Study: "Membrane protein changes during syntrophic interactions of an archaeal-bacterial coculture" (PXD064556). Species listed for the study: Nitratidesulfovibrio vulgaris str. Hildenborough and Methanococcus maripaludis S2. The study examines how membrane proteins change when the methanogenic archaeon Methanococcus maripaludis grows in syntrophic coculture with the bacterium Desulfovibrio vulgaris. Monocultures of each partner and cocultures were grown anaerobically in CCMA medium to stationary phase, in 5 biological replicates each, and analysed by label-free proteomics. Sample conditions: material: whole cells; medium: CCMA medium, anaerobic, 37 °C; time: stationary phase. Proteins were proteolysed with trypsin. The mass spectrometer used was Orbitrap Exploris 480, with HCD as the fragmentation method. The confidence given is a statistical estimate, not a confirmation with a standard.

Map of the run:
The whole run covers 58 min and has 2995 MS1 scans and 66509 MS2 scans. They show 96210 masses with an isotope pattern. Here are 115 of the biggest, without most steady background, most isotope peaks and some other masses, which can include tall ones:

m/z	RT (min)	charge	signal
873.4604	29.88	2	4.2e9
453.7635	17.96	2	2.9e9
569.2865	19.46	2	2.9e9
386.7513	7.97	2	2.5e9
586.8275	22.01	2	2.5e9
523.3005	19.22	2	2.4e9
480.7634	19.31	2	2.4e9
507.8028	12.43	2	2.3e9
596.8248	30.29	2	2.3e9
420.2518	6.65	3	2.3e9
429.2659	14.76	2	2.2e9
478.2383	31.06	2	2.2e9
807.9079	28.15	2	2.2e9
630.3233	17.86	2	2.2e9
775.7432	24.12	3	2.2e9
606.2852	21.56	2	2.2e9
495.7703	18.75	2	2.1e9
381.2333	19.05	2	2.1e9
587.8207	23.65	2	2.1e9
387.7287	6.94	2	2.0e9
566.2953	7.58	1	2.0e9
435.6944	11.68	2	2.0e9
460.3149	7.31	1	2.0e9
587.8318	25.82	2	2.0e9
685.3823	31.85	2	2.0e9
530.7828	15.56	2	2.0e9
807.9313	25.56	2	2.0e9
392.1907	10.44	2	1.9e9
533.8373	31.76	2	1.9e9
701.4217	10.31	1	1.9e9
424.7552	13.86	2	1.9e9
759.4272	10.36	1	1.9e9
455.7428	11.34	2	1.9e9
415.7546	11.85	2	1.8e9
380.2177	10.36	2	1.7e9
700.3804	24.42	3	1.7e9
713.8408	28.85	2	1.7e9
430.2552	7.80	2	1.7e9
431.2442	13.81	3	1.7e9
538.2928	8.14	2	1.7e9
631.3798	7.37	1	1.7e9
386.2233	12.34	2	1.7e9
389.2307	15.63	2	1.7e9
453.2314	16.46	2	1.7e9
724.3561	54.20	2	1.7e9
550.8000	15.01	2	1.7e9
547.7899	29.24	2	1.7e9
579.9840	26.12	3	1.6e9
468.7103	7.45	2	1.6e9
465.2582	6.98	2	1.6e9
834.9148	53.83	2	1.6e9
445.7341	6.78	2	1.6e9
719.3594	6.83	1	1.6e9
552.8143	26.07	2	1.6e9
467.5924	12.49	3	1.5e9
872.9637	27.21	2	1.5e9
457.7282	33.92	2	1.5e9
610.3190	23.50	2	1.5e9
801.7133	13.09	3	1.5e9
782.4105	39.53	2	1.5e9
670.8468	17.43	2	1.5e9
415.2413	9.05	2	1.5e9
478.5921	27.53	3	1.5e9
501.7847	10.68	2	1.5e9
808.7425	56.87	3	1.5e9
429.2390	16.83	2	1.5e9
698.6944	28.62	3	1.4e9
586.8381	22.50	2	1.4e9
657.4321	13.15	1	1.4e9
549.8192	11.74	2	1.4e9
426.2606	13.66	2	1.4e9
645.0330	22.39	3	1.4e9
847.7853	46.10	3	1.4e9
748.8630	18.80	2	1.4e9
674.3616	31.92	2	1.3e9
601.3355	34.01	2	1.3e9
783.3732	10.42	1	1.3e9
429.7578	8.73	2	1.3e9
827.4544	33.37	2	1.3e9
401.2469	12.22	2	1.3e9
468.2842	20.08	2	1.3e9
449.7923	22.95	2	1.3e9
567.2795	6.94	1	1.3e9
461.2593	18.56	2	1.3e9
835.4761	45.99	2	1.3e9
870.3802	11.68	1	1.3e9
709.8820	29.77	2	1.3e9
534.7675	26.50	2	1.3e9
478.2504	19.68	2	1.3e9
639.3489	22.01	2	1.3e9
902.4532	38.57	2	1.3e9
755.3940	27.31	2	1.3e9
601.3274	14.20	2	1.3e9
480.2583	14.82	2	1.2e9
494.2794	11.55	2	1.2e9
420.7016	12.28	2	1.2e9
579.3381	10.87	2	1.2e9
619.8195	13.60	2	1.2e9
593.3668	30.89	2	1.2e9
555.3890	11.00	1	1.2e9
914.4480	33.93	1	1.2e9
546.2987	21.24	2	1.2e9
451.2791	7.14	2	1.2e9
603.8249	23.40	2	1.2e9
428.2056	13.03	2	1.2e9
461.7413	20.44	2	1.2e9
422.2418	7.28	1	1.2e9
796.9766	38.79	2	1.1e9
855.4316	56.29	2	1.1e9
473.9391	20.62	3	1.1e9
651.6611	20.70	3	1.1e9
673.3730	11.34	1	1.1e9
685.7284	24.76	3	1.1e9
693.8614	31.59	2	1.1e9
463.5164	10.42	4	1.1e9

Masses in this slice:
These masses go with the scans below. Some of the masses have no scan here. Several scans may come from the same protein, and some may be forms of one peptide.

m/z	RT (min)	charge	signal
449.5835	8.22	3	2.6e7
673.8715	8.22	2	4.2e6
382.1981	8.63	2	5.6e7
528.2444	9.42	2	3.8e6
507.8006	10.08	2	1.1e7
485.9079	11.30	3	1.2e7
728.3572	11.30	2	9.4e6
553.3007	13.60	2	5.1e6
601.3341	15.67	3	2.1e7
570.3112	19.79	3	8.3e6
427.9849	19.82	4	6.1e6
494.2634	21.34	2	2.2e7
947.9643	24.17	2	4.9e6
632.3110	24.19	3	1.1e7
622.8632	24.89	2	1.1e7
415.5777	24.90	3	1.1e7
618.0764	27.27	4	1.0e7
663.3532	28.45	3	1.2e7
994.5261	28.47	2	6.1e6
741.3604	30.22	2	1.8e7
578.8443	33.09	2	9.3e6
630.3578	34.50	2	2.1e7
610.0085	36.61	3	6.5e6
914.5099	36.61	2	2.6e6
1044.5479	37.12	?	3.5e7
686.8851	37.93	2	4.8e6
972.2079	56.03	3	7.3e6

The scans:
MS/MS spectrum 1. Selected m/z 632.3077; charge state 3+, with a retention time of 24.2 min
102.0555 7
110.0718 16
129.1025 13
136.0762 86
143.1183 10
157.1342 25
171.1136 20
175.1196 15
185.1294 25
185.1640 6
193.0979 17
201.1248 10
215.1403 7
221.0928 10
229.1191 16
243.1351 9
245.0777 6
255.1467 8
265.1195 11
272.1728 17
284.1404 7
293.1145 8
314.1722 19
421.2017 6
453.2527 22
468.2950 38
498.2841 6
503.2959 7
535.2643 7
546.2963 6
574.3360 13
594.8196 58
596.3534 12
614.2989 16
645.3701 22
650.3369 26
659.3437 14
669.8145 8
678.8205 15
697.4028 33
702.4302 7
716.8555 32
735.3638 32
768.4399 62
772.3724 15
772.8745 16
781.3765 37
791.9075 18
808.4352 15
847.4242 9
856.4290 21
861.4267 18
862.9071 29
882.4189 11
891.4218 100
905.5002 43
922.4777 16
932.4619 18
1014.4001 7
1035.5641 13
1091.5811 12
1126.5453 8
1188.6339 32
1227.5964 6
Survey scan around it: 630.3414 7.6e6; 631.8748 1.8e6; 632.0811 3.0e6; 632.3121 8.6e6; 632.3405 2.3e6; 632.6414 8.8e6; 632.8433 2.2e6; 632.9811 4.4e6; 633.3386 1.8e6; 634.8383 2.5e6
Interpretation: IGYEDEPWHATQPVPR
Assignment confidence: fairly confident, 90%
Source protein: Peptidase, U32 family (DVU_3314, Q725W1, Nitratidesulfovibrio vulgaris)
Peak identities: 175.1196 [y1] | 272.1728 [y2] | 468.2950 [y4] | 596.3534 [y5] | 697.4028 [y6] | 768.4399 [y7] | 905.5002 [y8] | 453.2527 [y8++] | 1091.5811 [y9] | 546.2963 [y9++] | 1188.6339 [y10] | 594.8196 [y10++] | 659.3437 [y11++] | 716.8555 [y12++] | 781.3765 [y13++] | 862.9071 [y14++] | 891.4218 [y15++] | 171.1136 [b2] | 255.1467 [y2-NH3] | 650.3369 [y11-H2O++] | 772.3724 [y13-H2O++] | 882.4189 [y15-H2O++] | 143.1183 [a2] | 193.0979 [GY-CO internal] | 221.0928 [GY internal] | 245.0777 [ED internal] | 265.1195 [YE-CO internal] | 284.1404 [PW internal] | 293.1145 [YE internal] | 421.2017 [PWH internal] | 102.0555 [imm(E)] | 110.0718 [imm(H)] | 136.0762 [imm(Y)] | 772.8745 [y13-H2O++ isotope]

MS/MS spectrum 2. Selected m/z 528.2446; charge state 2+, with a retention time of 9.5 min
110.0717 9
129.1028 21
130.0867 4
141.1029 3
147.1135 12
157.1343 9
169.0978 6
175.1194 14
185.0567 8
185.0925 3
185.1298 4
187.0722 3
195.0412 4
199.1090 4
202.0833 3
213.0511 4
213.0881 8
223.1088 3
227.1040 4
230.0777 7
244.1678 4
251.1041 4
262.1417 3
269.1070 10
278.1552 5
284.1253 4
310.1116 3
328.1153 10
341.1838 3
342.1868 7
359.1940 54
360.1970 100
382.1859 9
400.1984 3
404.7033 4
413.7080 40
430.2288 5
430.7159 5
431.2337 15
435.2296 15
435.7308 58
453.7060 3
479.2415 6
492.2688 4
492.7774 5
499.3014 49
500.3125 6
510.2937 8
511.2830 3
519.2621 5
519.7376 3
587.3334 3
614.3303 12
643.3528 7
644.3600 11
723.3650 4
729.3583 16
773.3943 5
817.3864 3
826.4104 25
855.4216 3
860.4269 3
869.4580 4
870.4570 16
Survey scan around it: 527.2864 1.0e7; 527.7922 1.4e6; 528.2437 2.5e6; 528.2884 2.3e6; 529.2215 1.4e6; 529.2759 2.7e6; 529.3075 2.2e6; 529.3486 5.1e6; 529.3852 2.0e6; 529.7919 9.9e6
Interpretation: DNPDDPQVR
Assignment confidence: confident, 99%
Source protein: Peptidase, U32 family (DVU_3314, Q725W1, Nitratidesulfovibrio vulgaris)
Peak identities: 175.1194 [y1] | 499.3014 [y4] | 614.3303 [y5] | 729.3583 [y6] | 826.4104 [y7] | 413.7080 [y7++] | 230.0777 [b2] | 404.7033 [y7-H2O++] | 213.0511 [b2-NH3] | 202.0833 [a2] | 519.7376 [precursor-NH3++] | 328.1153 [PDD internal]

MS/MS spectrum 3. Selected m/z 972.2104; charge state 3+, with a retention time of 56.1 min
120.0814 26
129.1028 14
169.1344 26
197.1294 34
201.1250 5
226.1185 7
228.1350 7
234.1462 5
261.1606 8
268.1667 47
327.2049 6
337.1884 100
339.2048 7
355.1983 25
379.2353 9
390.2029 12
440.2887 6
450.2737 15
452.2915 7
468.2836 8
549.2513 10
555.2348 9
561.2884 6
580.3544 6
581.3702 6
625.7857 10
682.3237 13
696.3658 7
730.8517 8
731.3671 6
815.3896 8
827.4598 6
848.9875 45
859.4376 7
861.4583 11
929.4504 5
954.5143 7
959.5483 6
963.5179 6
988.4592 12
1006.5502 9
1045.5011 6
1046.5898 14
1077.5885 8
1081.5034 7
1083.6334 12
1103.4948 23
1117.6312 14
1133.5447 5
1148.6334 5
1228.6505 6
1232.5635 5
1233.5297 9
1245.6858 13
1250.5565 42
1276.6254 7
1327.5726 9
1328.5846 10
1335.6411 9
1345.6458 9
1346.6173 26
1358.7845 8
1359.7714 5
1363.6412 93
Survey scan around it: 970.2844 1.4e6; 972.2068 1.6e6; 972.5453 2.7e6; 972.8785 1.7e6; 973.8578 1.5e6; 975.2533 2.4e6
Interpretation: KPEILAPAGDTSAFLAAIAAGADAVYLGLK
Assignment confidence: tentative, 60%
Source protein: Peptidase, U32 family (DVU_3314, Q725W1, Nitratidesulfovibrio vulgaris), if the peptide is right
Peak identities: 1006.5502 [y10] | 1077.5885 [y11] | 1148.6334 [y12] | 355.1983 [b3] | 468.2836 [b4] | 581.3702 [b5] | 827.4598 [b17++] | 129.1028 [y1-H2O] | 861.4583 [y8-NH3] | 337.1884 [b3-H2O] | 450.2737 [b4-H2O] | 327.2049 [a3] | 440.2887 [a4] | 226.1185 [PAG internal] | 120.0814 [imm(F)]

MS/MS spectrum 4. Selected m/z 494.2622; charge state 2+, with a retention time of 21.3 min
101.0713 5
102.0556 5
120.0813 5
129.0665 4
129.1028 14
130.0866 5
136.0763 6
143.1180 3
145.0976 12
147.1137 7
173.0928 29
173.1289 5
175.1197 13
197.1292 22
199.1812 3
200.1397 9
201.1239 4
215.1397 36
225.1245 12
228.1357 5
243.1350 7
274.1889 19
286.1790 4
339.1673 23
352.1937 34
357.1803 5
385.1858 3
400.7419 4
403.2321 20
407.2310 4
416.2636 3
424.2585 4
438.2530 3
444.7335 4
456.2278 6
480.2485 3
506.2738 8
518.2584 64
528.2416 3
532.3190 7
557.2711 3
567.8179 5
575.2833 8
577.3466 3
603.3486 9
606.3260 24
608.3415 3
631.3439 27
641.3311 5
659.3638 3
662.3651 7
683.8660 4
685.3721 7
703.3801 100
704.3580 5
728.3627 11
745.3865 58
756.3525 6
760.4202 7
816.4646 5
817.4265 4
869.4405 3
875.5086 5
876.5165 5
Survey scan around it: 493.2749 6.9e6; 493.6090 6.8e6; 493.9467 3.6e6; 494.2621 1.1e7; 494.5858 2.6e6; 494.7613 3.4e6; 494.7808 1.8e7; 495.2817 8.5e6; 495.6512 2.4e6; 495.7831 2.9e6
Interpretation: ELNIDEVR
Assignment confidence: confident, 99%
Source protein: Peptidase, U32 family (DVU_3314, Q725W1, Nitratidesulfovibrio vulgaris)
Peak identities: 175.1197 [y1] | 274.1889 [y2] | 403.2321 [y3] | 518.2584 [y4] | 631.3439 [y5] | 745.3865 [y6] | 243.1350 [b2] | 357.1803 [b3] | 728.3627 [y6-NH3] | 225.1245 [b2-H2O] | 339.1673 [b3-H2O] | 102.0556 [a1] | 215.1397 [a2]
Looks chimeric with: TAIPPFNTK, charge 2, m/z 494.78; its peaks: 147.1137 [y1] | 173.0928 [b2] | 286.1790 [b3] | 606.3260 [y5] | 703.3801 [y6] | 816.4646 [y7]

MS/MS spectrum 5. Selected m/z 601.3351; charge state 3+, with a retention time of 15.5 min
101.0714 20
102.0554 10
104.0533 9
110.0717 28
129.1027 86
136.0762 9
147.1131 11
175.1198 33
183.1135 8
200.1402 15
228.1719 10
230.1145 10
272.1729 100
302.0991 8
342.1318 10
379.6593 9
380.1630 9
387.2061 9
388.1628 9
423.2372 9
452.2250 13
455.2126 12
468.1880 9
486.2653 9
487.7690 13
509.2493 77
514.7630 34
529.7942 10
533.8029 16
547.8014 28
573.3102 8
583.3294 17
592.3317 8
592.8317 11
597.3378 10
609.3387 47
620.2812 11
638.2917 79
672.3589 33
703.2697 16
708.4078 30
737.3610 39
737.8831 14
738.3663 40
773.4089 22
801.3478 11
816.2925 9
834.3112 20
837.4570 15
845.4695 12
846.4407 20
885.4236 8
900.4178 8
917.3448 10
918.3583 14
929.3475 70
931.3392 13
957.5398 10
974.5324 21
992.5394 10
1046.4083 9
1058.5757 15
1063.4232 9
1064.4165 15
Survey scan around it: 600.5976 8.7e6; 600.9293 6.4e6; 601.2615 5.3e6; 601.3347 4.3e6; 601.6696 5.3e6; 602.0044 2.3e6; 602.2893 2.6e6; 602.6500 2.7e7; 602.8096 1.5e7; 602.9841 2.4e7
Interpretation: KKGPHYVFHVVTAYR
Assignment confidence: confident, 99%
Source protein: Peptidase, U32 family (DVU_3314, Q725W1, Nitratidesulfovibrio vulgaris)
Peak identities: 175.1198 [y1] | 609.3387 [y5] | 708.4078 [y6] | 845.4695 [y7] | 423.2372 [y7++] | 992.5394 [y8] | 773.4089 [y13++] | 837.4570 [y14++] | 129.1027 [b2++] | 957.5398 [b8] | 547.8014 [b9++] | 597.3378 [b10++] | 974.5324 [y8-H2O] | 487.7690 [y8-H2O++] | 110.0717 [imm(H)] | 136.0762 [imm(Y)]
Looks chimeric with: SYHEEGMTQVEGGGYR, charge 3, m/z 600.60; its peaks: 388.1628 [b3] | 452.2250 [y4] | 509.2493 [y5] | 638.2917 [y6] | 703.2697 [b6] | 737.3610 [y7] | 834.3112 [b7] | 1063.4232 [b9]

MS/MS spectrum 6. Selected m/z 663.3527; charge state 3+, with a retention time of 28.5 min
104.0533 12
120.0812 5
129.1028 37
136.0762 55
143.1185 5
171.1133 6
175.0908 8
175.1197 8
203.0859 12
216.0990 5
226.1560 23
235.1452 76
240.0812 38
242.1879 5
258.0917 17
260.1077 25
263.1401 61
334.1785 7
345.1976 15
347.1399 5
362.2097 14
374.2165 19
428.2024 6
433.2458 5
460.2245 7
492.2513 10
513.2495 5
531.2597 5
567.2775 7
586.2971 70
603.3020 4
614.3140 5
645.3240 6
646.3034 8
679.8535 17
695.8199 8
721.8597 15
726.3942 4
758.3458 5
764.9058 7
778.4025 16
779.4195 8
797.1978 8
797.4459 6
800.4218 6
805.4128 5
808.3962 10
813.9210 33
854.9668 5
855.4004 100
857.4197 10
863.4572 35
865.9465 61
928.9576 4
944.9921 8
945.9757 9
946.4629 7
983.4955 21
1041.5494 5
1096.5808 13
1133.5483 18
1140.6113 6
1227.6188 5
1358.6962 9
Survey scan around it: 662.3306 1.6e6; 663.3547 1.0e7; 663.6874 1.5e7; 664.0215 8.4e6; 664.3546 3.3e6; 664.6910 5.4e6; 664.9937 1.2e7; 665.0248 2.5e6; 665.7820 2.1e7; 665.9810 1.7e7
Interpretation: VYVALNTMLKPGDPDAAGR
Assignment confidence: confident, 99%
Source protein: Peptidase, U32 family (DVU_3314, Q725W1, Nitratidesulfovibrio vulgaris)
Peak identities: 175.1197 [y1] | 374.2165 [y4] | 586.2971 [y6] | 758.3458 [y8] | 855.4004 [y9] | 428.2024 [y9++] | 983.4955 [y10] | 492.2513 [y10++] | 1096.5808 [y11] | 1227.6188 [y12] | 614.3140 [y12++] | 721.8597 [y14++] | 778.4025 [y15++] | 813.9210 [y16++] | 863.4572 [y17++] | 944.9921 [y18++] | 263.1401 [b2] | 362.2097 [b3] | 433.2458 [b4] | 805.4128 [y16-NH3++] | 235.1452 [a2] | 143.1185 [VA-CO internal] | 171.1133 [VA internal] | 216.0990 [NT internal] | 226.1560 [KP internal] | 242.1879 [LK internal] | 334.1785 [YVA internal] | 347.1399 [NTM internal] | 460.2245 [LNTM internal] | 104.0533 [imm(M)] | 136.0762 [imm(Y)]

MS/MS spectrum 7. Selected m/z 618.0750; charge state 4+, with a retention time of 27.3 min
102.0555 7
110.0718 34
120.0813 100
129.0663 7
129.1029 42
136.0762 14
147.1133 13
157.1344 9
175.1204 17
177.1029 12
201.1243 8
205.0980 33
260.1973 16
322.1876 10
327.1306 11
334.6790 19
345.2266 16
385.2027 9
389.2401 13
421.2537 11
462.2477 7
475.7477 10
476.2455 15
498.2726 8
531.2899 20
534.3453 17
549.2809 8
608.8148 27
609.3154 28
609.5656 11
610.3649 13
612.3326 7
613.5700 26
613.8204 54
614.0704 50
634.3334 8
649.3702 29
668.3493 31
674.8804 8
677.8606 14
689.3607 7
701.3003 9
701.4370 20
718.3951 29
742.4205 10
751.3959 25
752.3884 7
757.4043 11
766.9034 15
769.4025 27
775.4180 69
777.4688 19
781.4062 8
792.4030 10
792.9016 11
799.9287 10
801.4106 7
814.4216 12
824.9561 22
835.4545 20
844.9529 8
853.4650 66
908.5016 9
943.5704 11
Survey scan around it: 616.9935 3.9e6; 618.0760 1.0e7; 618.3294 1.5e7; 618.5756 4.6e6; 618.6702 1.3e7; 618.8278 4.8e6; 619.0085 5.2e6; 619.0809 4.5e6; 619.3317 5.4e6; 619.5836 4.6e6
Interpretation: QAGFKGELHFSTLANVTHADGLR
Assignment confidence: confident, 99%
Source protein: Peptidase, U32 family (DVU_3314, Q725W1, Nitratidesulfovibrio vulgaris)
Peak identities: 175.1204 [y1] | 345.2266 [y3] | 531.2899 [y5] | 668.3493 [y6] | 334.6790 [y6++] | 769.4025 [y7] | 385.2027 [y7++] | 677.8606 [y13++] | 751.3959 [y14++] | 689.3607 [y19+++] | 757.4043 [y21+++] | 801.4106 [b15++] | 814.4216 [b8-NH3] | 475.7477 [b9-H2O++] | 476.2455 [b9-NH3++] | 549.2809 [b10-H2O++] | 792.4030 [b15-H2O++] | 792.9016 [b15-NH3++] | 613.5700 [precursor-H2O++++] | 613.8204 [precursor-NH3++++] | 102.0555 [imm(E)] | 110.0718 [imm(H)] | 120.0813 [imm(F)] | 614.0704 [precursor-NH3++++ isotope]

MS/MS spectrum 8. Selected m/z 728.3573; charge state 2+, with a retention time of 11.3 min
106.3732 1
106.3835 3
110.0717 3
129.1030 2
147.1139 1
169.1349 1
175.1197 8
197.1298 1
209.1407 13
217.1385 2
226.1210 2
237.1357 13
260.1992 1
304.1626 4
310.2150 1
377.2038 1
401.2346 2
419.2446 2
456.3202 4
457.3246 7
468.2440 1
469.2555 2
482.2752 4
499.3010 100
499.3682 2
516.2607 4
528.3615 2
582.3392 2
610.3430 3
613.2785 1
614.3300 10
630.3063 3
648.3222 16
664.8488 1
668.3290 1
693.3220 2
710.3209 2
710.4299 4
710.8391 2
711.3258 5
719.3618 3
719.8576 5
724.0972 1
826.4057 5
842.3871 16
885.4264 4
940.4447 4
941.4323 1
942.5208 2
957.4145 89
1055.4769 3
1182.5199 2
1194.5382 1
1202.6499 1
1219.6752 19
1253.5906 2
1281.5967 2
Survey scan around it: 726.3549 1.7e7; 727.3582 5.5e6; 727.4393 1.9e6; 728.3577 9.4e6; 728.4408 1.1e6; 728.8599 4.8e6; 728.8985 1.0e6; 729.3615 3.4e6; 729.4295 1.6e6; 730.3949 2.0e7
Relative to scan 2, the neutral mass is about 400.23 Da heavier. Shared peaks include that scan's y1, y4, y5 and y7. Shifted by that mass: that scan's b2 to 630.3063 (b5 here).
Interpretation: MLRDNPDDPQVR
Assignment confidence: confident, 99%
Source protein: Peptidase, U32 family (DVU_3314, Q725W1, Nitratidesulfovibrio vulgaris)
Peak identities: 175.1197 [y1] | 499.3010 [y4] | 614.3300 [y5] | 826.4057 [y7] | 940.4447 [y8] | 1055.4769 [y9] | 401.2346 [b3] | 516.2607 [b4] | 630.3063 [b5] | 842.3871 [b7] | 957.4145 [b8] | 1182.5199 [b10] | 1281.5967 [b11] | 482.2752 [y4-NH3] | 613.2785 [b5-NH3] | 217.1385 [a2] | 226.1210 [PQ internal]

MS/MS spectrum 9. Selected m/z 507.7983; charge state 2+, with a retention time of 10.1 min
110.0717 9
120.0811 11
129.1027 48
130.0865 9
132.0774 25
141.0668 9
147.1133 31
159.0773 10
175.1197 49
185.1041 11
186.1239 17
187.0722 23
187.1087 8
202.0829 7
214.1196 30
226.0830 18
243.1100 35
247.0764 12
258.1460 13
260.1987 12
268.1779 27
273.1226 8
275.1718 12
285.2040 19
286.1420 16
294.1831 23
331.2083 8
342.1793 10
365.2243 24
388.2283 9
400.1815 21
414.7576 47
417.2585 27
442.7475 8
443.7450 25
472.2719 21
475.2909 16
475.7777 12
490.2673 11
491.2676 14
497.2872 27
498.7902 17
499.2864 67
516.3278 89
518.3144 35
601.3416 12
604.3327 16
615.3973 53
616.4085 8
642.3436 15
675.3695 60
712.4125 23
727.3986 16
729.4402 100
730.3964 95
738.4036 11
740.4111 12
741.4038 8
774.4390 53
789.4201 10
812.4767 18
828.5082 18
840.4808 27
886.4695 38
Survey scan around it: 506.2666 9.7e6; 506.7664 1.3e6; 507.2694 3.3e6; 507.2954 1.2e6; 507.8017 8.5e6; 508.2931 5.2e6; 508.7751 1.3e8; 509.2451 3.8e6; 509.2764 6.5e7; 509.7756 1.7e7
Interpretation: KRPDMVLR
Assignment confidence: confident, 99%
Source protein: Peptidase, U32 family (DVU_3314, Q725W1, Nitratidesulfovibrio vulgaris)
Peak identities: 175.1197 [y1] | 518.3144 [y4] | 730.3964 [y6] | 285.2040 [b2] | 497.2872 [b4] | 727.3986 [b6] | 840.4808 [b7] | 268.1779 [b2-NH3] | 498.7902 [precursor-H2O++] | 499.2864 [precursor-NH3++]
Looks chimeric with: NQVAESIQK, charge 2, m/z 508.77; its peaks: 147.1133 [y1] | 243.1100 [b2] | 275.1718 [y2] | 342.1793 [b3] | 475.2909 [y4] | 604.3327 [y5] | 675.3695 [y6] | 774.4390 [y7]

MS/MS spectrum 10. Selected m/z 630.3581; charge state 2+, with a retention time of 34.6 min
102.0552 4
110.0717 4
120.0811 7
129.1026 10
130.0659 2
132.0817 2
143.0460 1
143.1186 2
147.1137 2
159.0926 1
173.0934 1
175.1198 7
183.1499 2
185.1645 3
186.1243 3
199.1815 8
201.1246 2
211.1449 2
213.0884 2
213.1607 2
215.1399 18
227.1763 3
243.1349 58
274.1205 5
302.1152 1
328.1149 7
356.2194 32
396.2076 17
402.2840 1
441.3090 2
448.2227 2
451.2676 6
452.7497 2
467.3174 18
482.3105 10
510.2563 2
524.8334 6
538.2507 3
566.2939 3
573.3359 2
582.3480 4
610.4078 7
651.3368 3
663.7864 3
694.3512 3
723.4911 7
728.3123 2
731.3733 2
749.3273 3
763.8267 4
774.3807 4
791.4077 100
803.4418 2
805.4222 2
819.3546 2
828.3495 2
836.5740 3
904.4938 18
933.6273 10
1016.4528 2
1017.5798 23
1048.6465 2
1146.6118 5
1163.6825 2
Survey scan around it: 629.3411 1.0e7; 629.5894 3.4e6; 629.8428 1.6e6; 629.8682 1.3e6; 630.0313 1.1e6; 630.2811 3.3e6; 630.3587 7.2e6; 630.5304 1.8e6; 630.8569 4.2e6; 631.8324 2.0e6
Interpretation: IELLPQDYLR
Assignment confidence: confident, 99%
Source protein: Peptidase, U32 family (DVU_3314, Q725W1, Nitratidesulfovibrio vulgaris)
Peak identities: 175.1198 [y1] | 451.2676 [y3] | 566.2939 [y4] | 694.3512 [y5] | 791.4077 [y6] | 396.2076 [y6++] | 904.4938 [y7] | 452.7497 [y7++] | 1017.5798 [y8] | 1146.6118 [y9] | 243.1349 [b2] | 356.2194 [b3] | 774.3807 [y6-NH3] | 215.1399 [a2] | 183.1499 [LP-CO internal] | 199.1815 [LL-CO internal] | 211.1449 [LP internal] | 227.1763 [LL internal] | 102.0552 [imm(E)]

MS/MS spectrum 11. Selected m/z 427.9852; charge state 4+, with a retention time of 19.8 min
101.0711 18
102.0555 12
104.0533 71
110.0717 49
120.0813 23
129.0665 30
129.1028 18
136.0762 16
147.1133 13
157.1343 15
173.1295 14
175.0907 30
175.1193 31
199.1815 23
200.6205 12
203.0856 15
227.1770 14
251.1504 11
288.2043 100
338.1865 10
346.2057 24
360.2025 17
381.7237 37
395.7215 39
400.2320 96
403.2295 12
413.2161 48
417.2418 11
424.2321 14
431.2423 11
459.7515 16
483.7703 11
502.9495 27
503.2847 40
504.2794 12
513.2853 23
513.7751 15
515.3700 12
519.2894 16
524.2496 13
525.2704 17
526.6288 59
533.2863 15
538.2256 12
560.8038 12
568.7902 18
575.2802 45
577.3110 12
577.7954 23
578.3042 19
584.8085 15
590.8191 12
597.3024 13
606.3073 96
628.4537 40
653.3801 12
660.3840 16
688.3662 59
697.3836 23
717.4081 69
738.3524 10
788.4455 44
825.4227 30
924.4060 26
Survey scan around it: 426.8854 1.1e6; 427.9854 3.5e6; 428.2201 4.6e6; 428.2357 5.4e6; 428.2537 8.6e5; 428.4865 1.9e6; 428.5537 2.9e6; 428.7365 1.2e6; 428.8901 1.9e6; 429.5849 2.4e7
Interpretation: MALGRPGTHAGFLPQR
Assignment confidence: confident, 99%
Source protein: Peptidase, U32 family (DVU_3314, Q725W1, Nitratidesulfovibrio vulgaris)
Peak identities: 175.1193 [y1] | 400.2320 [y3] | 200.6205 [y3++] | 660.3840 [y5] | 717.4081 [y6] | 788.4455 [y7] | 513.7751 [y9++] | 590.8191 [y11++] | 697.3836 [y13++] | 502.9495 [y14+++] | 526.6288 [y15+++] | 203.0856 [b2] | 525.2704 [b11++] | 533.2863 [y10-H2O++] | 688.3662 [y13-H2O++] | 175.0907 [a2] | 101.0711 [imm(Q)] | 104.0533 [imm(M)] | 110.0717 [imm(H)] | 120.0813 [imm(F)] | 503.2847 [y14+++ isotope]

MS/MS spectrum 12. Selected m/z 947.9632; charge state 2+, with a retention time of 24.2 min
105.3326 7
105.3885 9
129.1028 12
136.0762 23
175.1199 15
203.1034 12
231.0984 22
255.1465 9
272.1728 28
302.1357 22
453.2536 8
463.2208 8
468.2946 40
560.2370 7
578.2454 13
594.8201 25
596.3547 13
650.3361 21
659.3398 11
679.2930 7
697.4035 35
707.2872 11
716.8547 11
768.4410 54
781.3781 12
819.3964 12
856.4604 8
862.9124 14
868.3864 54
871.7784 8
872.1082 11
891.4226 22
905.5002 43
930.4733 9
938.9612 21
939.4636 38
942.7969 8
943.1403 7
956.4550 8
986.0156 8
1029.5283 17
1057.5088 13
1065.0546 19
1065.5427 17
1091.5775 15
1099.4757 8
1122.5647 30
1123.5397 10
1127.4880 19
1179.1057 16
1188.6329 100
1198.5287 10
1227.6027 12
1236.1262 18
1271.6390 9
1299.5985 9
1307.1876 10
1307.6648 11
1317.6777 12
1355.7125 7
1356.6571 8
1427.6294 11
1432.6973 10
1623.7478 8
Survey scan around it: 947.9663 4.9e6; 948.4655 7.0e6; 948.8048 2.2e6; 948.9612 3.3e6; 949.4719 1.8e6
The same neutral mass as scan 1, at another charge and at about the same time. The peaks in common include that scan's y9, y10, y10++, y11++, y12++, y13++, y14++ and y15++.
Interpretation: IGYEDEPWHATQPVPR
Assignment confidence: confident, 99%
Source protein: Peptidase, U32 family (DVU_3314, Q725W1, Nitratidesulfovibrio vulgaris)
Peak identities: 175.1199 [y1] | 272.1728 [y2] | 468.2946 [y4] | 596.3547 [y5] | 697.4035 [y6] | 768.4410 [y7] | 905.5002 [y8] | 453.2536 [y8++] | 1091.5775 [y9] | 1188.6329 [y10] | 594.8201 [y10++] | 1317.6777 [y11] | 659.3398 [y11++] | 1432.6973 [y12] | 716.8547 [y12++] | 781.3781 [y13++] | 862.9124 [y14++] | 891.4226 [y15++] | 463.2208 [b4] | 578.2454 [b5] | 707.2872 [b6] | 1127.4880 [b9] | 1198.5287 [b10] | 1427.6294 [b12] | 1623.7478 [b14] | 255.1465 [y2-NH3] | 650.3361 [y11-H2O++] | 560.2370 [b5-H2O] | 679.2930 [a6] | 938.9612 [precursor-H2O++] | 136.0762 [imm(Y)] | 939.4636 [precursor-H2O++ isotope]
Looks chimeric with: TEAANLDASMQKEVGIKTHFATMGHR, charge 3, m/z 948.47; its peaks: 231.0984 [b2] | 302.1357 [b3] | 819.3964 [y7] | 956.4550 [y8] | 1057.5088 [y9] | 1355.7125 [y12]

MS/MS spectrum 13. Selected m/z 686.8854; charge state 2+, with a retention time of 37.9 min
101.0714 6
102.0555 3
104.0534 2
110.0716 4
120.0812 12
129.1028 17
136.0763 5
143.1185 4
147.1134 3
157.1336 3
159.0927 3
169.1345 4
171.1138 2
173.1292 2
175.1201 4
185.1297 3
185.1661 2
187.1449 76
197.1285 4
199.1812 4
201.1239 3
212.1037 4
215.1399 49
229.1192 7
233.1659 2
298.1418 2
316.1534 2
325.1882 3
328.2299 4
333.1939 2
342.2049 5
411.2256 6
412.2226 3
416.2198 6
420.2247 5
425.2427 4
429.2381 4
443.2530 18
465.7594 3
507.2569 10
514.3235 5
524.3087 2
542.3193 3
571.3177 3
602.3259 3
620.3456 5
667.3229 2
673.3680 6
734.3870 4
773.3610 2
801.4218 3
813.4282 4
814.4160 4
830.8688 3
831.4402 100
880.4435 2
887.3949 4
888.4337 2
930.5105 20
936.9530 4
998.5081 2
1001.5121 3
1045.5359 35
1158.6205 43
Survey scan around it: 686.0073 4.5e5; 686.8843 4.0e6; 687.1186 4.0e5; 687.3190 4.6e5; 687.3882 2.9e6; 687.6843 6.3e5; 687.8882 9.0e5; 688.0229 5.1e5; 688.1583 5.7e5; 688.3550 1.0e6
Interpretation: TLLDVPNLSSWK
Assignment confidence: confident, 99%
Source protein: Peptidase, U32 family (DVU_3314, Q725W1, Nitratidesulfovibrio vulgaris)
Peak identities: 147.1134 [y1] | 333.1939 [y2] | 420.2247 [y3] | 507.2569 [y4] | 620.3456 [y5] | 734.3870 [y6] | 831.4402 [y7] | 416.2198 [y7++] | 930.5105 [y8] | 465.7594 [y8++] | 1045.5359 [y9] | 1158.6205 [y10] | 215.1399 [b2] | 443.2530 [b4] | 542.3193 [b5] | 129.1028 [y1-H2O] | 602.3259 [y5-H2O] | 813.4282 [y7-H2O] | 814.4160 [y7-NH3] | 197.1285 [b2-H2O] | 425.2427 [b4-H2O] | 524.3087 [b5-H2O] | 187.1449 [a2] | 514.3235 [a5] | 173.1292 [LS-CO internal] | 201.1239 [LS internal] | 212.1037 [PN internal] | 229.1192 [LD internal] | 325.1882 [PNL internal] | 342.2049 [LLD internal] | 412.2226 [PNLS internal] | 159.0927 [imm(W)]

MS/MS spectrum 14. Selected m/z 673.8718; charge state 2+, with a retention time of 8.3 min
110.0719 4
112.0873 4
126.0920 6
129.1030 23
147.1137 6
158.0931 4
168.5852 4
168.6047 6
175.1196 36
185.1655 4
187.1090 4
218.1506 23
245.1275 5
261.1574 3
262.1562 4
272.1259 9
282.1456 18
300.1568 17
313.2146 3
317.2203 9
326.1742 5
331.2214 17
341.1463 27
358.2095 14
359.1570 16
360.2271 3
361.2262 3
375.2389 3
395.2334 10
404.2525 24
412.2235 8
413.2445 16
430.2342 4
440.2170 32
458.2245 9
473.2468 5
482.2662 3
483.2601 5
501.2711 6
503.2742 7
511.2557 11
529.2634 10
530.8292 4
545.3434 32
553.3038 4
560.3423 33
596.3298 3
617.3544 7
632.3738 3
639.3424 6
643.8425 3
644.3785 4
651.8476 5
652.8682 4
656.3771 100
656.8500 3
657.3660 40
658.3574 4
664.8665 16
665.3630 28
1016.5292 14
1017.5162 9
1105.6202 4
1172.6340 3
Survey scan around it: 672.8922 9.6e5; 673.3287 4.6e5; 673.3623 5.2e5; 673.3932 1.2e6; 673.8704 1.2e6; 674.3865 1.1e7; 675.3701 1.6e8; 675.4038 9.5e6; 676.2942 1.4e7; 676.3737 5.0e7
Interpretation: LVELAHTHDRR
Assignment confidence: fairly confident, 90%
Source protein: Peptidase, U32 family (DVU_3314, Q725W1, Nitratidesulfovibrio vulgaris)
Peak identities: 175.1196 [y1] | 331.2214 [y2] | 503.2742 [y8++] | 1016.5292 [b9] | 1172.6340 [b10] | 158.0931 [y1-NH3] | 313.2146 [y2-H2O] | 185.1655 [a2] | 664.8665 [precursor-H2O++] | 665.3630 [precursor-NH3++] | 110.0719 [imm(H)] | 112.0873 [imm(R-NH3)]

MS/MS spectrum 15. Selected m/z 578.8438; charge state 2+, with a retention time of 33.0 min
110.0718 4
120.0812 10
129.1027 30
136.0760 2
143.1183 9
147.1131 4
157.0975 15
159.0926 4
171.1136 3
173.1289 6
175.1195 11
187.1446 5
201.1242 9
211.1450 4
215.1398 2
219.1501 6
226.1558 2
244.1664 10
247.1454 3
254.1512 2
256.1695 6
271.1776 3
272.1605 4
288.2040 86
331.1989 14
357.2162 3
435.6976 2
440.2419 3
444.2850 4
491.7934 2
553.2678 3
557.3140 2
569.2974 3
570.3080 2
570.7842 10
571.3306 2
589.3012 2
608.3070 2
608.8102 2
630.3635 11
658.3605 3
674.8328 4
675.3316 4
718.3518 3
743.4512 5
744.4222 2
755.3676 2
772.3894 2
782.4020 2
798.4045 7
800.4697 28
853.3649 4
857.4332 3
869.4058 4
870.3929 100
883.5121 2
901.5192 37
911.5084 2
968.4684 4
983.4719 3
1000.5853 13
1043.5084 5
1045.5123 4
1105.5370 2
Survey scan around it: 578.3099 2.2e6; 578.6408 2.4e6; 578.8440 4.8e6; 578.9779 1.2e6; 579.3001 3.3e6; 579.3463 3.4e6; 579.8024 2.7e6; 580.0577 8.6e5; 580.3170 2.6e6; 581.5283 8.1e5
Interpretation: GVVTGLWLSPK
Assignment confidence: confident, 99%
Source protein: Peptidase, U32 family (DVU_3314, Q725W1, Nitratidesulfovibrio vulgaris)
Peak identities: 147.1131 [y1] | 244.1664 [y2] | 331.1989 [y3] | 444.2850 [y4] | 630.3635 [y5] | 743.4512 [y6] | 800.4697 [y7] | 901.5192 [y8] | 1000.5853 [y9] | 157.0975 [b2] | 256.1695 [b3] | 357.2162 [b4] | 226.1558 [y2-H2O] | 883.5121 [y8-H2O] | 491.7934 [y9-H2O++] | 129.1027 [a2] | 254.1512 [TGL-H2O internal] | 272.1605 [TGL internal] | 159.0926 [imm(W)]

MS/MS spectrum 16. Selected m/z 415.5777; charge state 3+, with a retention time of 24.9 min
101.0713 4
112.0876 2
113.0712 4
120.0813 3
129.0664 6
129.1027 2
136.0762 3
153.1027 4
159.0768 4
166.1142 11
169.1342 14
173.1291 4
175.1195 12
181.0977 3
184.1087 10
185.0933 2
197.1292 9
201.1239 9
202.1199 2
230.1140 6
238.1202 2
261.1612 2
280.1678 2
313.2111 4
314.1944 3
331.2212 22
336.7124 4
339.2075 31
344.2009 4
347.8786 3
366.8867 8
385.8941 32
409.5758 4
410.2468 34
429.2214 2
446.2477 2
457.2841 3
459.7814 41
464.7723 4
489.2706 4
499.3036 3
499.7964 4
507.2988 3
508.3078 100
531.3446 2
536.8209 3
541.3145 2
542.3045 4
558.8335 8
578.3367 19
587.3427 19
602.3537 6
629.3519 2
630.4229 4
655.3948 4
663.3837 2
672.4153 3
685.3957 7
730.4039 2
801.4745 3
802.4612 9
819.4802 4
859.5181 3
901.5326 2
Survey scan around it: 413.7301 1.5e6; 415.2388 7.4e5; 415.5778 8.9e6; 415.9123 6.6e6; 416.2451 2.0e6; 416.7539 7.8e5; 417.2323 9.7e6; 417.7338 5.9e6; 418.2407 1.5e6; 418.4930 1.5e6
Interpretation: AGTPVFLIDRR
Assignment confidence: confident, 99%
Source protein: Peptidase, U32 family (DVU_3314, Q725W1, Nitratidesulfovibrio vulgaris)
Peak identities: 175.1195 [y1] | 331.2212 [y2] | 166.1142 [y2++] | 446.2477 [y3] | 280.1678 [y4++] | 672.4153 [y5] | 336.7124 [y5++] | 819.4802 [y6] | 410.2468 [y6++] | 459.7814 [y7++] | 508.3078 [y8++] | 339.2075 [y8+++] | 558.8335 [y9++] | 587.3427 [y10++] | 129.0664 [b2] | 230.1140 [b3] | 313.2111 [y2-H2O] | 314.1944 [y2-NH3] | 429.2214 [y3-NH3] | 542.3045 [y4-NH3] | 655.3948 [y5-NH3] | 801.4745 [y6-H2O] | 802.4612 [y6-NH3] | 901.5326 [y7-NH3] | 499.3036 [y8-H2O++] | 499.7964 [y8-NH3++] | 578.3367 [y10-H2O++] | 101.0713 [a2] | 202.1199 [a3] | 409.5758 [precursor-H2O+++] | 159.0768 [GT internal] | 169.1342 [PV-CO internal] | 197.1292 [PV internal] | 261.1612 [FL internal] | 344.2009 [PVF internal] | 457.2841 [PVFL internal] | 489.2706 [FLID internal] | 685.3957 [PVFLID internal] | 112.0876 [imm(R-NH3)] | 120.0813 [imm(F)]

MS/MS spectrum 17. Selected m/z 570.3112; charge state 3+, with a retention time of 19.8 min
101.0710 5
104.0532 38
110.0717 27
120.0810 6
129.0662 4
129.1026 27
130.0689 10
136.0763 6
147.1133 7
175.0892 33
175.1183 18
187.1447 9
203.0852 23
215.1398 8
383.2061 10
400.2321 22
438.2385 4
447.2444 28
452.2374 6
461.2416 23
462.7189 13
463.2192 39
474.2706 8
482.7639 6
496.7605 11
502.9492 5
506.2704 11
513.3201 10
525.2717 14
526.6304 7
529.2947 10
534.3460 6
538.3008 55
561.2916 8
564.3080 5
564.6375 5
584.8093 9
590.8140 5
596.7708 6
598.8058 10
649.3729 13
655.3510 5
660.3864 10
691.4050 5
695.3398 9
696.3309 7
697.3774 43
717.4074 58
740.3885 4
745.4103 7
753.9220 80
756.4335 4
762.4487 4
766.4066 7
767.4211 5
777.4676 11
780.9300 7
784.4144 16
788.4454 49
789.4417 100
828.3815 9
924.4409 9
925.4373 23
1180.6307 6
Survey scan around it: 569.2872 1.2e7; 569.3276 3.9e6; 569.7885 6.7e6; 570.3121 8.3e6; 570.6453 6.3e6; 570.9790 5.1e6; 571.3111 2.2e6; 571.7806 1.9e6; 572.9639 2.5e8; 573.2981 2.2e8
The same neutral mass as scan 11, at another charge and at about the same time. Recurring here: that scan's y3, y5, y6, y7, y11++, y13++, y14+++ and y15+++.
Interpretation: MALGRPGTHAGFLPQR
Assignment confidence: confident, 99%
Source protein: Peptidase, U32 family (DVU_3314, Q725W1, Nitratidesulfovibrio vulgaris)
Peak identities: 175.1183 [y1] | 400.2321 [y3] | 513.3201 [y4] | 660.3864 [y5] | 717.4074 [y6] | 788.4454 [y7] | 1180.6307 [y11] | 590.8140 [y11++] | 697.3774 [y13++] | 753.9220 [y14++] | 502.9492 [y14+++] | 789.4417 [y15++] | 526.6304 [y15+++] | 203.0852 [b2] | 529.2947 [b5] | 784.4144 [b8] | 461.2416 [b9++] | 496.7605 [b10++] | 525.2717 [b11++] | 598.8058 [b12++] | 655.3510 [b13++] | 383.2061 [y3-NH3] | 745.4103 [y14-NH3++] | 780.9300 [y15-NH3++] | 766.4066 [b8-H2O] | 452.2374 [b9-H2O++] | 175.0892 [a2] | 564.3080 [precursor-H2O+++] | 564.6375 [precursor-NH3+++] | 129.0662 [AG internal] | 101.0710 [imm(Q)] | 104.0532 [imm(M)] | 110.0717 [imm(H)] | 120.0810 [imm(F)]

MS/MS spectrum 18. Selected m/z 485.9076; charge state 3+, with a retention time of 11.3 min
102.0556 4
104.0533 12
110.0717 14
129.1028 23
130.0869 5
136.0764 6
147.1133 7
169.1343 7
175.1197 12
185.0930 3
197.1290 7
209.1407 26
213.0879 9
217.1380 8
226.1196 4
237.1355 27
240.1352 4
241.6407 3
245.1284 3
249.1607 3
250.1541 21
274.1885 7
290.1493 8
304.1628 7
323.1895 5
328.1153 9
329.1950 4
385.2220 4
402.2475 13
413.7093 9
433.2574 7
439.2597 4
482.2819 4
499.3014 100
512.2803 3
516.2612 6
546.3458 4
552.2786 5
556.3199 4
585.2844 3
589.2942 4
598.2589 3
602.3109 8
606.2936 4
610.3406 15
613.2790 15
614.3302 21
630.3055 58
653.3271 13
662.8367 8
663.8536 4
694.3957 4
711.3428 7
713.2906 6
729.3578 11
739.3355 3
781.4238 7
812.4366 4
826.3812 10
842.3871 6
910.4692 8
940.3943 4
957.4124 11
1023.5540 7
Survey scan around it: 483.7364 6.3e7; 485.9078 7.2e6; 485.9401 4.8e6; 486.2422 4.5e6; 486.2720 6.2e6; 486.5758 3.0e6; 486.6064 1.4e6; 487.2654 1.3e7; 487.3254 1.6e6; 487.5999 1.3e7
Same neutral mass as scan 8, at another charge and at about the same time. Shared peaks include scan 8's b4, b5, b7, b8, y1, y4 and y5.
Interpretation: MLRDNPDDPQVR
Assignment confidence: confident, 99%
Source protein: Peptidase, U32 family (DVU_3314, Q725W1, Nitratidesulfovibrio vulgaris)
Peak identities: 175.1197 [y1] | 274.1885 [y2] | 402.2475 [y3] | 499.3014 [y4] | 250.1541 [y4++] | 614.3302 [y5] | 729.3578 [y6] | 413.7093 [y7++] | 606.2936 [y10++] | 662.8367 [y11++] | 516.2612 [b4] | 630.3055 [b5] | 842.3871 [b7] | 957.4124 [b8] | 385.2220 [y3-NH3] | 241.6407 [y4-NH3++] | 711.3428 [y6-H2O] | 613.2790 [b5-NH3] | 940.3943 [b8-NH3] | 217.1380 [a2] | 602.3109 [a5] | 185.0930 [PD-CO internal] | 213.0879 [PD internal] | 226.1196 [PQ internal] | 328.1153 [PDD internal] | 104.0533 [imm(M)]
Looks chimeric with: HVPVIEKTANGYK, charge 3, m/z 485.94; its peaks: 147.1133 [y1] | 237.1355 [b2] | 433.2574 [b4] | 546.3458 [b5] | 552.2786 [y5] | 653.3271 [y6] | 781.4238 [y7] | 910.4692 [y8] | 1023.5540 [y9]

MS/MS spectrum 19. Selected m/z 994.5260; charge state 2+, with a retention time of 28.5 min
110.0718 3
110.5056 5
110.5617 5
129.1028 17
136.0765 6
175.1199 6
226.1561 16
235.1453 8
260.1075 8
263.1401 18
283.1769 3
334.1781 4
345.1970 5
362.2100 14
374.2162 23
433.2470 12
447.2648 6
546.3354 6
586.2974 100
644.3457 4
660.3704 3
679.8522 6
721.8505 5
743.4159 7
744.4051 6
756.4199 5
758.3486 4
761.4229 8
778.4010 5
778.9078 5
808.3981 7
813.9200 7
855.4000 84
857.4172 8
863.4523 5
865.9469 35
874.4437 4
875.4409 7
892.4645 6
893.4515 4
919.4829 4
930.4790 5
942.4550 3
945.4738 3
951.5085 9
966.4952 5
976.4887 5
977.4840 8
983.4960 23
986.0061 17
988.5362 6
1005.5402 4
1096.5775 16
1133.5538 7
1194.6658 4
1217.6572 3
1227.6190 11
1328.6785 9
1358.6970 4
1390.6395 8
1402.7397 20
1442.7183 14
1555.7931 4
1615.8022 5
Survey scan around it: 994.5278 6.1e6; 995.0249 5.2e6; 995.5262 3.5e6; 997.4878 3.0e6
The same neutral mass as scan 6, at another charge and at about the same time. Recurring here: that scan's y8, y9, y10, y11, y12, y15++, y16++ and y17++.
Interpretation: VYVALNTMLKPGDPDAAGR
Assignment confidence: confident, 99%
Source protein: Peptidase, U32 family (DVU_3314, Q725W1, Nitratidesulfovibrio vulgaris)
Peak identities: 175.1199 [y1] | 374.2162 [y4] | 586.2974 [y6] | 758.3486 [y8] | 855.4000 [y9] | 983.4960 [y10] | 1096.5775 [y11] | 1227.6190 [y12] | 1328.6785 [y13] | 1442.7183 [y14] | 1555.7931 [y15] | 778.4010 [y15++] | 813.9200 [y16++] | 863.4523 [y17++] | 263.1401 [b2] | 362.2100 [b3] | 433.2470 [b4] | 546.3354 [b5] | 660.3704 [b6] | 761.4229 [b7] | 892.4645 [b8] | 1005.5402 [b9] | 1402.7397 [b13] | 743.4159 [b7-H2O] | 874.4437 [b8-H2O] | 875.4409 [b8-NH3] | 235.1453 [a2] | 986.0061 [precursor-NH3++] | 226.1561 [KP internal] | 283.1769 [KPG internal] | 334.1781 [YVA internal] | 447.2648 [YVAL internal] | 136.0765 [imm(Y)] | 778.9078 [y15++ isotope]

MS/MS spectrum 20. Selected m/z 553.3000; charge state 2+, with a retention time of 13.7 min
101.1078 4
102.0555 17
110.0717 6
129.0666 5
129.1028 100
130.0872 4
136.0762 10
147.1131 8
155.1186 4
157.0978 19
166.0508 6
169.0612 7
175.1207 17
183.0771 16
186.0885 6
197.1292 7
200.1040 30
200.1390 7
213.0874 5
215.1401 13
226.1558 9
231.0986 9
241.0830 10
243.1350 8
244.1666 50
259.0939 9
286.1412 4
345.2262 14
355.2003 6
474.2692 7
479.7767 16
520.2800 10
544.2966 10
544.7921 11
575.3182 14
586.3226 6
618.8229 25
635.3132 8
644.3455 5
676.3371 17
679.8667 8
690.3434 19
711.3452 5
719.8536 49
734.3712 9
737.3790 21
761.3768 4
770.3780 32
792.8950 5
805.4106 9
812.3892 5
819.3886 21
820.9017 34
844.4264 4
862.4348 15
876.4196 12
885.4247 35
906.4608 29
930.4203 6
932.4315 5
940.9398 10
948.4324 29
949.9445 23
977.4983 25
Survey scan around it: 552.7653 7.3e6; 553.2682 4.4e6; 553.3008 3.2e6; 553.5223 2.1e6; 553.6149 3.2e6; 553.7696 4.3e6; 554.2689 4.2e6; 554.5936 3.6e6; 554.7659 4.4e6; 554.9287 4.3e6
Interpretation: KATAVDFEPK
Assignment confidence: confident, 99%
Source protein: Peptidase, U32 family (DVU_3314, Q725W1, Nitratidesulfovibrio vulgaris)
Peak identities: 147.1131 [y1] | 244.1666 [y2] | 520.2800 [y4] | 635.3132 [y5] | 734.3712 [y6] | 805.4106 [y7] | 906.4608 [y8] | 977.4983 [y9] | 200.1390 [b2] | 586.3226 [b6] | 862.4348 [b8] | 129.1028 [y1-H2O] | 130.0872 [y1-NH3] | 226.1558 [y2-H2O] | 355.2003 [b4-NH3] | 844.4264 [b8-H2O] | 101.1078 [a1] | 544.2966 [precursor-H2O++] | 544.7921 [precursor-NH3++] | 102.0555 [imm(E)]
Looks chimeric with: GVEEDTEGIR, charge 2, m/z 552.76; its peaks: 157.0978 [b2] | 175.1207 [y1] | 286.1412 [b3] | 345.2262 [y3] | 474.2692 [y4] | 575.3182 [y5] | 690.3434 [y6] | 819.3886 [y7] | 948.4324 [y8]

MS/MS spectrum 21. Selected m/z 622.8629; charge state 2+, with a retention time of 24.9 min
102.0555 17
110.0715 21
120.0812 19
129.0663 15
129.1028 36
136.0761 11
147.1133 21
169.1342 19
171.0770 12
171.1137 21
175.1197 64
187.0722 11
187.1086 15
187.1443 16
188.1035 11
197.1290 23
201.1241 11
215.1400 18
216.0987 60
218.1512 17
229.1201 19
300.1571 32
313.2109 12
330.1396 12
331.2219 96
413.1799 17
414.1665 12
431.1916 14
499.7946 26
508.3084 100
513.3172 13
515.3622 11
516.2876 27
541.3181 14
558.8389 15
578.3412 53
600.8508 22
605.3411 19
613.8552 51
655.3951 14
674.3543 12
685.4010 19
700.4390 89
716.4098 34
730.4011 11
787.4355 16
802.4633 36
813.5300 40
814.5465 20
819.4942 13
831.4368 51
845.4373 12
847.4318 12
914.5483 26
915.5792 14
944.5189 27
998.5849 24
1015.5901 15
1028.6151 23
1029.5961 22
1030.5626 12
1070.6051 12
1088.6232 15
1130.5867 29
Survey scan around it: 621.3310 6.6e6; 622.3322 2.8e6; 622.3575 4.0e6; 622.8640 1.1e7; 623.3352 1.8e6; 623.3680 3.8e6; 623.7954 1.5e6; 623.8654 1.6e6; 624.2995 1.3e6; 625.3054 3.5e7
The same neutral mass as scan 16, at another charge and at about the same time. Recurring here: scan 16's b2, y1, y2, y6, y8++ and y9++.
Interpretation: AGTPVFLIDRR
Assignment confidence: fairly confident, 85%
Lower-ranked matches: TNNTIGQALLAK selected as M+1 - doubtful, 5%
Source protein: Peptidase, U32 family (DVU_3314, Q725W1, Nitratidesulfovibrio vulgaris)
Peak identities (first sequence): 175.1197 [y1] | 331.2219 [y2] | 819.4942 [y6] | 508.3084 [y8++] | 558.8389 [y9++] | 129.0663 [b2] | 1070.6051 [b10] | 313.2109 [y2-H2O] | 541.3181 [y4-H2O] | 655.3951 [y5-NH3] | 802.4633 [y6-NH3] | 998.5849 [y8-NH3] | 499.7946 [y8-NH3++] | 578.3412 [y10-H2O++] | 613.8552 [precursor-H2O++] | 120.0812 [imm(F)]

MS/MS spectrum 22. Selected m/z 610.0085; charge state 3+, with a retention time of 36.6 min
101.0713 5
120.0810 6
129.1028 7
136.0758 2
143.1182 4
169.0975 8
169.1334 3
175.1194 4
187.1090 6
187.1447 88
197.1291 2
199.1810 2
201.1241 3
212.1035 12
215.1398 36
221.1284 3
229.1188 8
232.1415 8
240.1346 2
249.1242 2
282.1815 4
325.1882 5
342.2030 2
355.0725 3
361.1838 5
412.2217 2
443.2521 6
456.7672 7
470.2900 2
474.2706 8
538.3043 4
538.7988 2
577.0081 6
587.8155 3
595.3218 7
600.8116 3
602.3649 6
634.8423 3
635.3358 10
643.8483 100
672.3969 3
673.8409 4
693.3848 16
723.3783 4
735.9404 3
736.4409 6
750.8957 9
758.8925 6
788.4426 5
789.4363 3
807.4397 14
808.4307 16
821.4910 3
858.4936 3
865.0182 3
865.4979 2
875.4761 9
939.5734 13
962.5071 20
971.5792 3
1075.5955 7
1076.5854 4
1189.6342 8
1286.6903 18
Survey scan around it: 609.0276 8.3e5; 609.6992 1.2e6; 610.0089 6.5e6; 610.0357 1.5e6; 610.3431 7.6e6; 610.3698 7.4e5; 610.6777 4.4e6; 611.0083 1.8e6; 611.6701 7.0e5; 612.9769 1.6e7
Relative to scan 13, this peptide measures about 455.25 Da heavier. Shared peaks include that scan's b2 and b4. Shifted by that mass: that scan's y1 to 602.3649 (y5 here), y2 to 788.4426 (y6 here), y3 to 875.4761 (y7 here), y4 to 962.5071 (y8 here), y5 to 1075.5955 (y9 here).
Interpretation: TLLDVPNLSSWKIEGR
Assignment confidence: confident, 99%
Source protein: Peptidase, U32 family (DVU_3314, Q725W1, Nitratidesulfovibrio vulgaris)
Peak identities: 175.1194 [y1] | 232.1415 [y2] | 361.1838 [y3] | 474.2706 [y4] | 602.3649 [y5] | 788.4426 [y6] | 875.4761 [y7] | 962.5071 [y8] | 1075.5955 [y9] | 538.3043 [y9++] | 1189.6342 [y10] | 595.3218 [y10++] | 1286.6903 [y11] | 643.8483 [y11++] | 693.3848 [y12++] | 750.8957 [y13++] | 807.4397 [y14++] | 215.1398 [b2] | 443.2521 [b4] | 634.8423 [y11-H2O++] | 635.3358 [y11-NH3++] | 197.1291 [b2-H2O] | 187.1447 [a2] | 201.1241 [LS internal] | 212.1035 [PN internal] | 229.1188 [LD internal] | 325.1882 [PNL internal] | 342.2030 [LLD internal] | 412.2217 [PNLS internal]

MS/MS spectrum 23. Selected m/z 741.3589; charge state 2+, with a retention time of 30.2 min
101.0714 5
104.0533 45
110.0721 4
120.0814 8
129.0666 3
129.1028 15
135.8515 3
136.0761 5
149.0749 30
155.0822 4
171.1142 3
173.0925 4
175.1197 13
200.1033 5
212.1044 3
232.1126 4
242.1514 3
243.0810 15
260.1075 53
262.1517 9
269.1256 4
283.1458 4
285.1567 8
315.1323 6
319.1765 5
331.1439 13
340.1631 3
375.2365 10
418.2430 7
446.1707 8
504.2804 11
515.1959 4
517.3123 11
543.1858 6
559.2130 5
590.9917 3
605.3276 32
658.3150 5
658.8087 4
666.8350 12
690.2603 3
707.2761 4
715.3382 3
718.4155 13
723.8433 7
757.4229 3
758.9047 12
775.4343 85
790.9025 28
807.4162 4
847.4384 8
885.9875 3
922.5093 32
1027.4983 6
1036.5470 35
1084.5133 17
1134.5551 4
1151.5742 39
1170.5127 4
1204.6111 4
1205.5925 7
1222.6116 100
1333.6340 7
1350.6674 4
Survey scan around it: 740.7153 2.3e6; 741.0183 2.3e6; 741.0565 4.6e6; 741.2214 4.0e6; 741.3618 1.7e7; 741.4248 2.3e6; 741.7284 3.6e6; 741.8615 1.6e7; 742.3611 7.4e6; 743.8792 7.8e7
Interpretation: MQADNFGLTELSR
Assignment confidence: confident, 99%
Source protein: Peptidase, U32 family (DVU_3314, Q725W1, Nitratidesulfovibrio vulgaris)
Peak identities: 175.1197 [y1] | 262.1517 [y2] | 375.2365 [y3] | 504.2804 [y4] | 605.3276 [y5] | 718.4155 [y6] | 775.4343 [y7] | 922.5093 [y8] | 1036.5470 [y9] | 1151.5742 [y10] | 1222.6116 [y11] | 1350.6674 [y12] | 260.1075 [b2] | 331.1439 [b3] | 446.1707 [b4] | 757.4229 [y7-H2O] | 1134.5551 [y10-NH3] | 1204.6111 [y11-H2O] | 1205.5925 [y11-NH3] | 1333.6340 [y12-NH3] | 666.8350 [y12-H2O++] | 243.0810 [b2-NH3] | 543.1858 [b5-NH3] | 690.2603 [b6-NH3] | 232.1126 [a2] | 171.1142 [GL internal] | 200.1033 [QA internal] | 315.1323 [QAD internal] | 101.0714 [imm(Q)] | 104.0533 [imm(M)] | 120.0814 [imm(F)]

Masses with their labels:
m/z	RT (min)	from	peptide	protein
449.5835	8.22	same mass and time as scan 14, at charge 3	LVELAHTHDRR	Peptidase, U32 family (Q725W1)
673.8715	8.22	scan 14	LVELAHTHDRR	Peptidase, U32 family (Q725W1)
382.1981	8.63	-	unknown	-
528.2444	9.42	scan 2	DNPDDPQVR	Peptidase, U32 family (Q725W1)
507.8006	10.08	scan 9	KRPDMVLR	Peptidase, U32 family (Q725W1)
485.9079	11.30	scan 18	MLRDNPDDPQVR	Peptidase, U32 family (Q725W1)
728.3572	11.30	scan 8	MLRDNPDDPQVR	Peptidase, U32 family (Q725W1)
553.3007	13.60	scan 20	KATAVDFEPK	Peptidase, U32 family (Q725W1)
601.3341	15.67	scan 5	KKGPHYVFHVVTAYR	Peptidase, U32 family (Q725W1)
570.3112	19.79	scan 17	MALGRPGTHAGFLPQR	Peptidase, U32 family (Q725W1)
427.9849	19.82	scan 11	MALGRPGTHAGFLPQR	Peptidase, U32 family (Q725W1)
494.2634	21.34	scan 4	ELNIDEVR	Peptidase, U32 family (Q725W1)
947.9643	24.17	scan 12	IGYEDEPWHATQPVPR	Peptidase, U32 family (Q725W1)
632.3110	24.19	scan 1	IGYEDEPWHATQPVPR	Peptidase, U32 family (Q725W1)
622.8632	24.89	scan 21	AGTPVFLIDRR	Peptidase, U32 family (Q725W1)
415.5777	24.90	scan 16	AGTPVFLIDRR	Peptidase, U32 family (Q725W1)
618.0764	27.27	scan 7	QAGFKGELHFSTLANVTHADGLR	Peptidase, U32 family (Q725W1)
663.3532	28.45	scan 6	VYVALNTMLKPGDPDAAGR	Peptidase, U32 family (Q725W1)
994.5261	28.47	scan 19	VYVALNTMLKPGDPDAAGR	Peptidase, U32 family (Q725W1)
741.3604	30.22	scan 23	MQADNFGLTELSR	Peptidase, U32 family (Q725W1)
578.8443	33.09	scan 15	GVVTGLWLSPK	Peptidase, U32 family (Q725W1)
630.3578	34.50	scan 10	IELLPQDYLR	Peptidase, U32 family (Q725W1)
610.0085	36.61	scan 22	TLLDVPNLSSWKIEGR	Peptidase, U32 family (Q725W1)
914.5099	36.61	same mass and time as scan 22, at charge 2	TLLDVPNLSSWKIEGR	Peptidase, U32 family (Q725W1)
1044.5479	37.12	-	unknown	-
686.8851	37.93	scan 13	TLLDVPNLSSWK	Peptidase, U32 family (Q725W1)
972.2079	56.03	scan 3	KPEILAPAGDTSAFLAAIAAGADAVYLGLK (uncertain)	Peptidase, U32 family (Q725W1), if the peptide is right

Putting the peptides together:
- Scans 1, 2, 4, 5, 6, 7, 8, 9, 10, 11, 12, 13, 14, 15, 16, 17, 18, 19, 20, 21, 22 and 23: 17 peptides of Peptidase, U32 family (DVU_3314, Q725W1, Nitratidesulfovibrio vulgaris). These scans cover residues 39-81, 108-130, 145-152, 227-269, 278-293, 327-352, 372-382, 404-413, 422-429 and 443-453 of its 658 residues. Scan 3 may belong here too.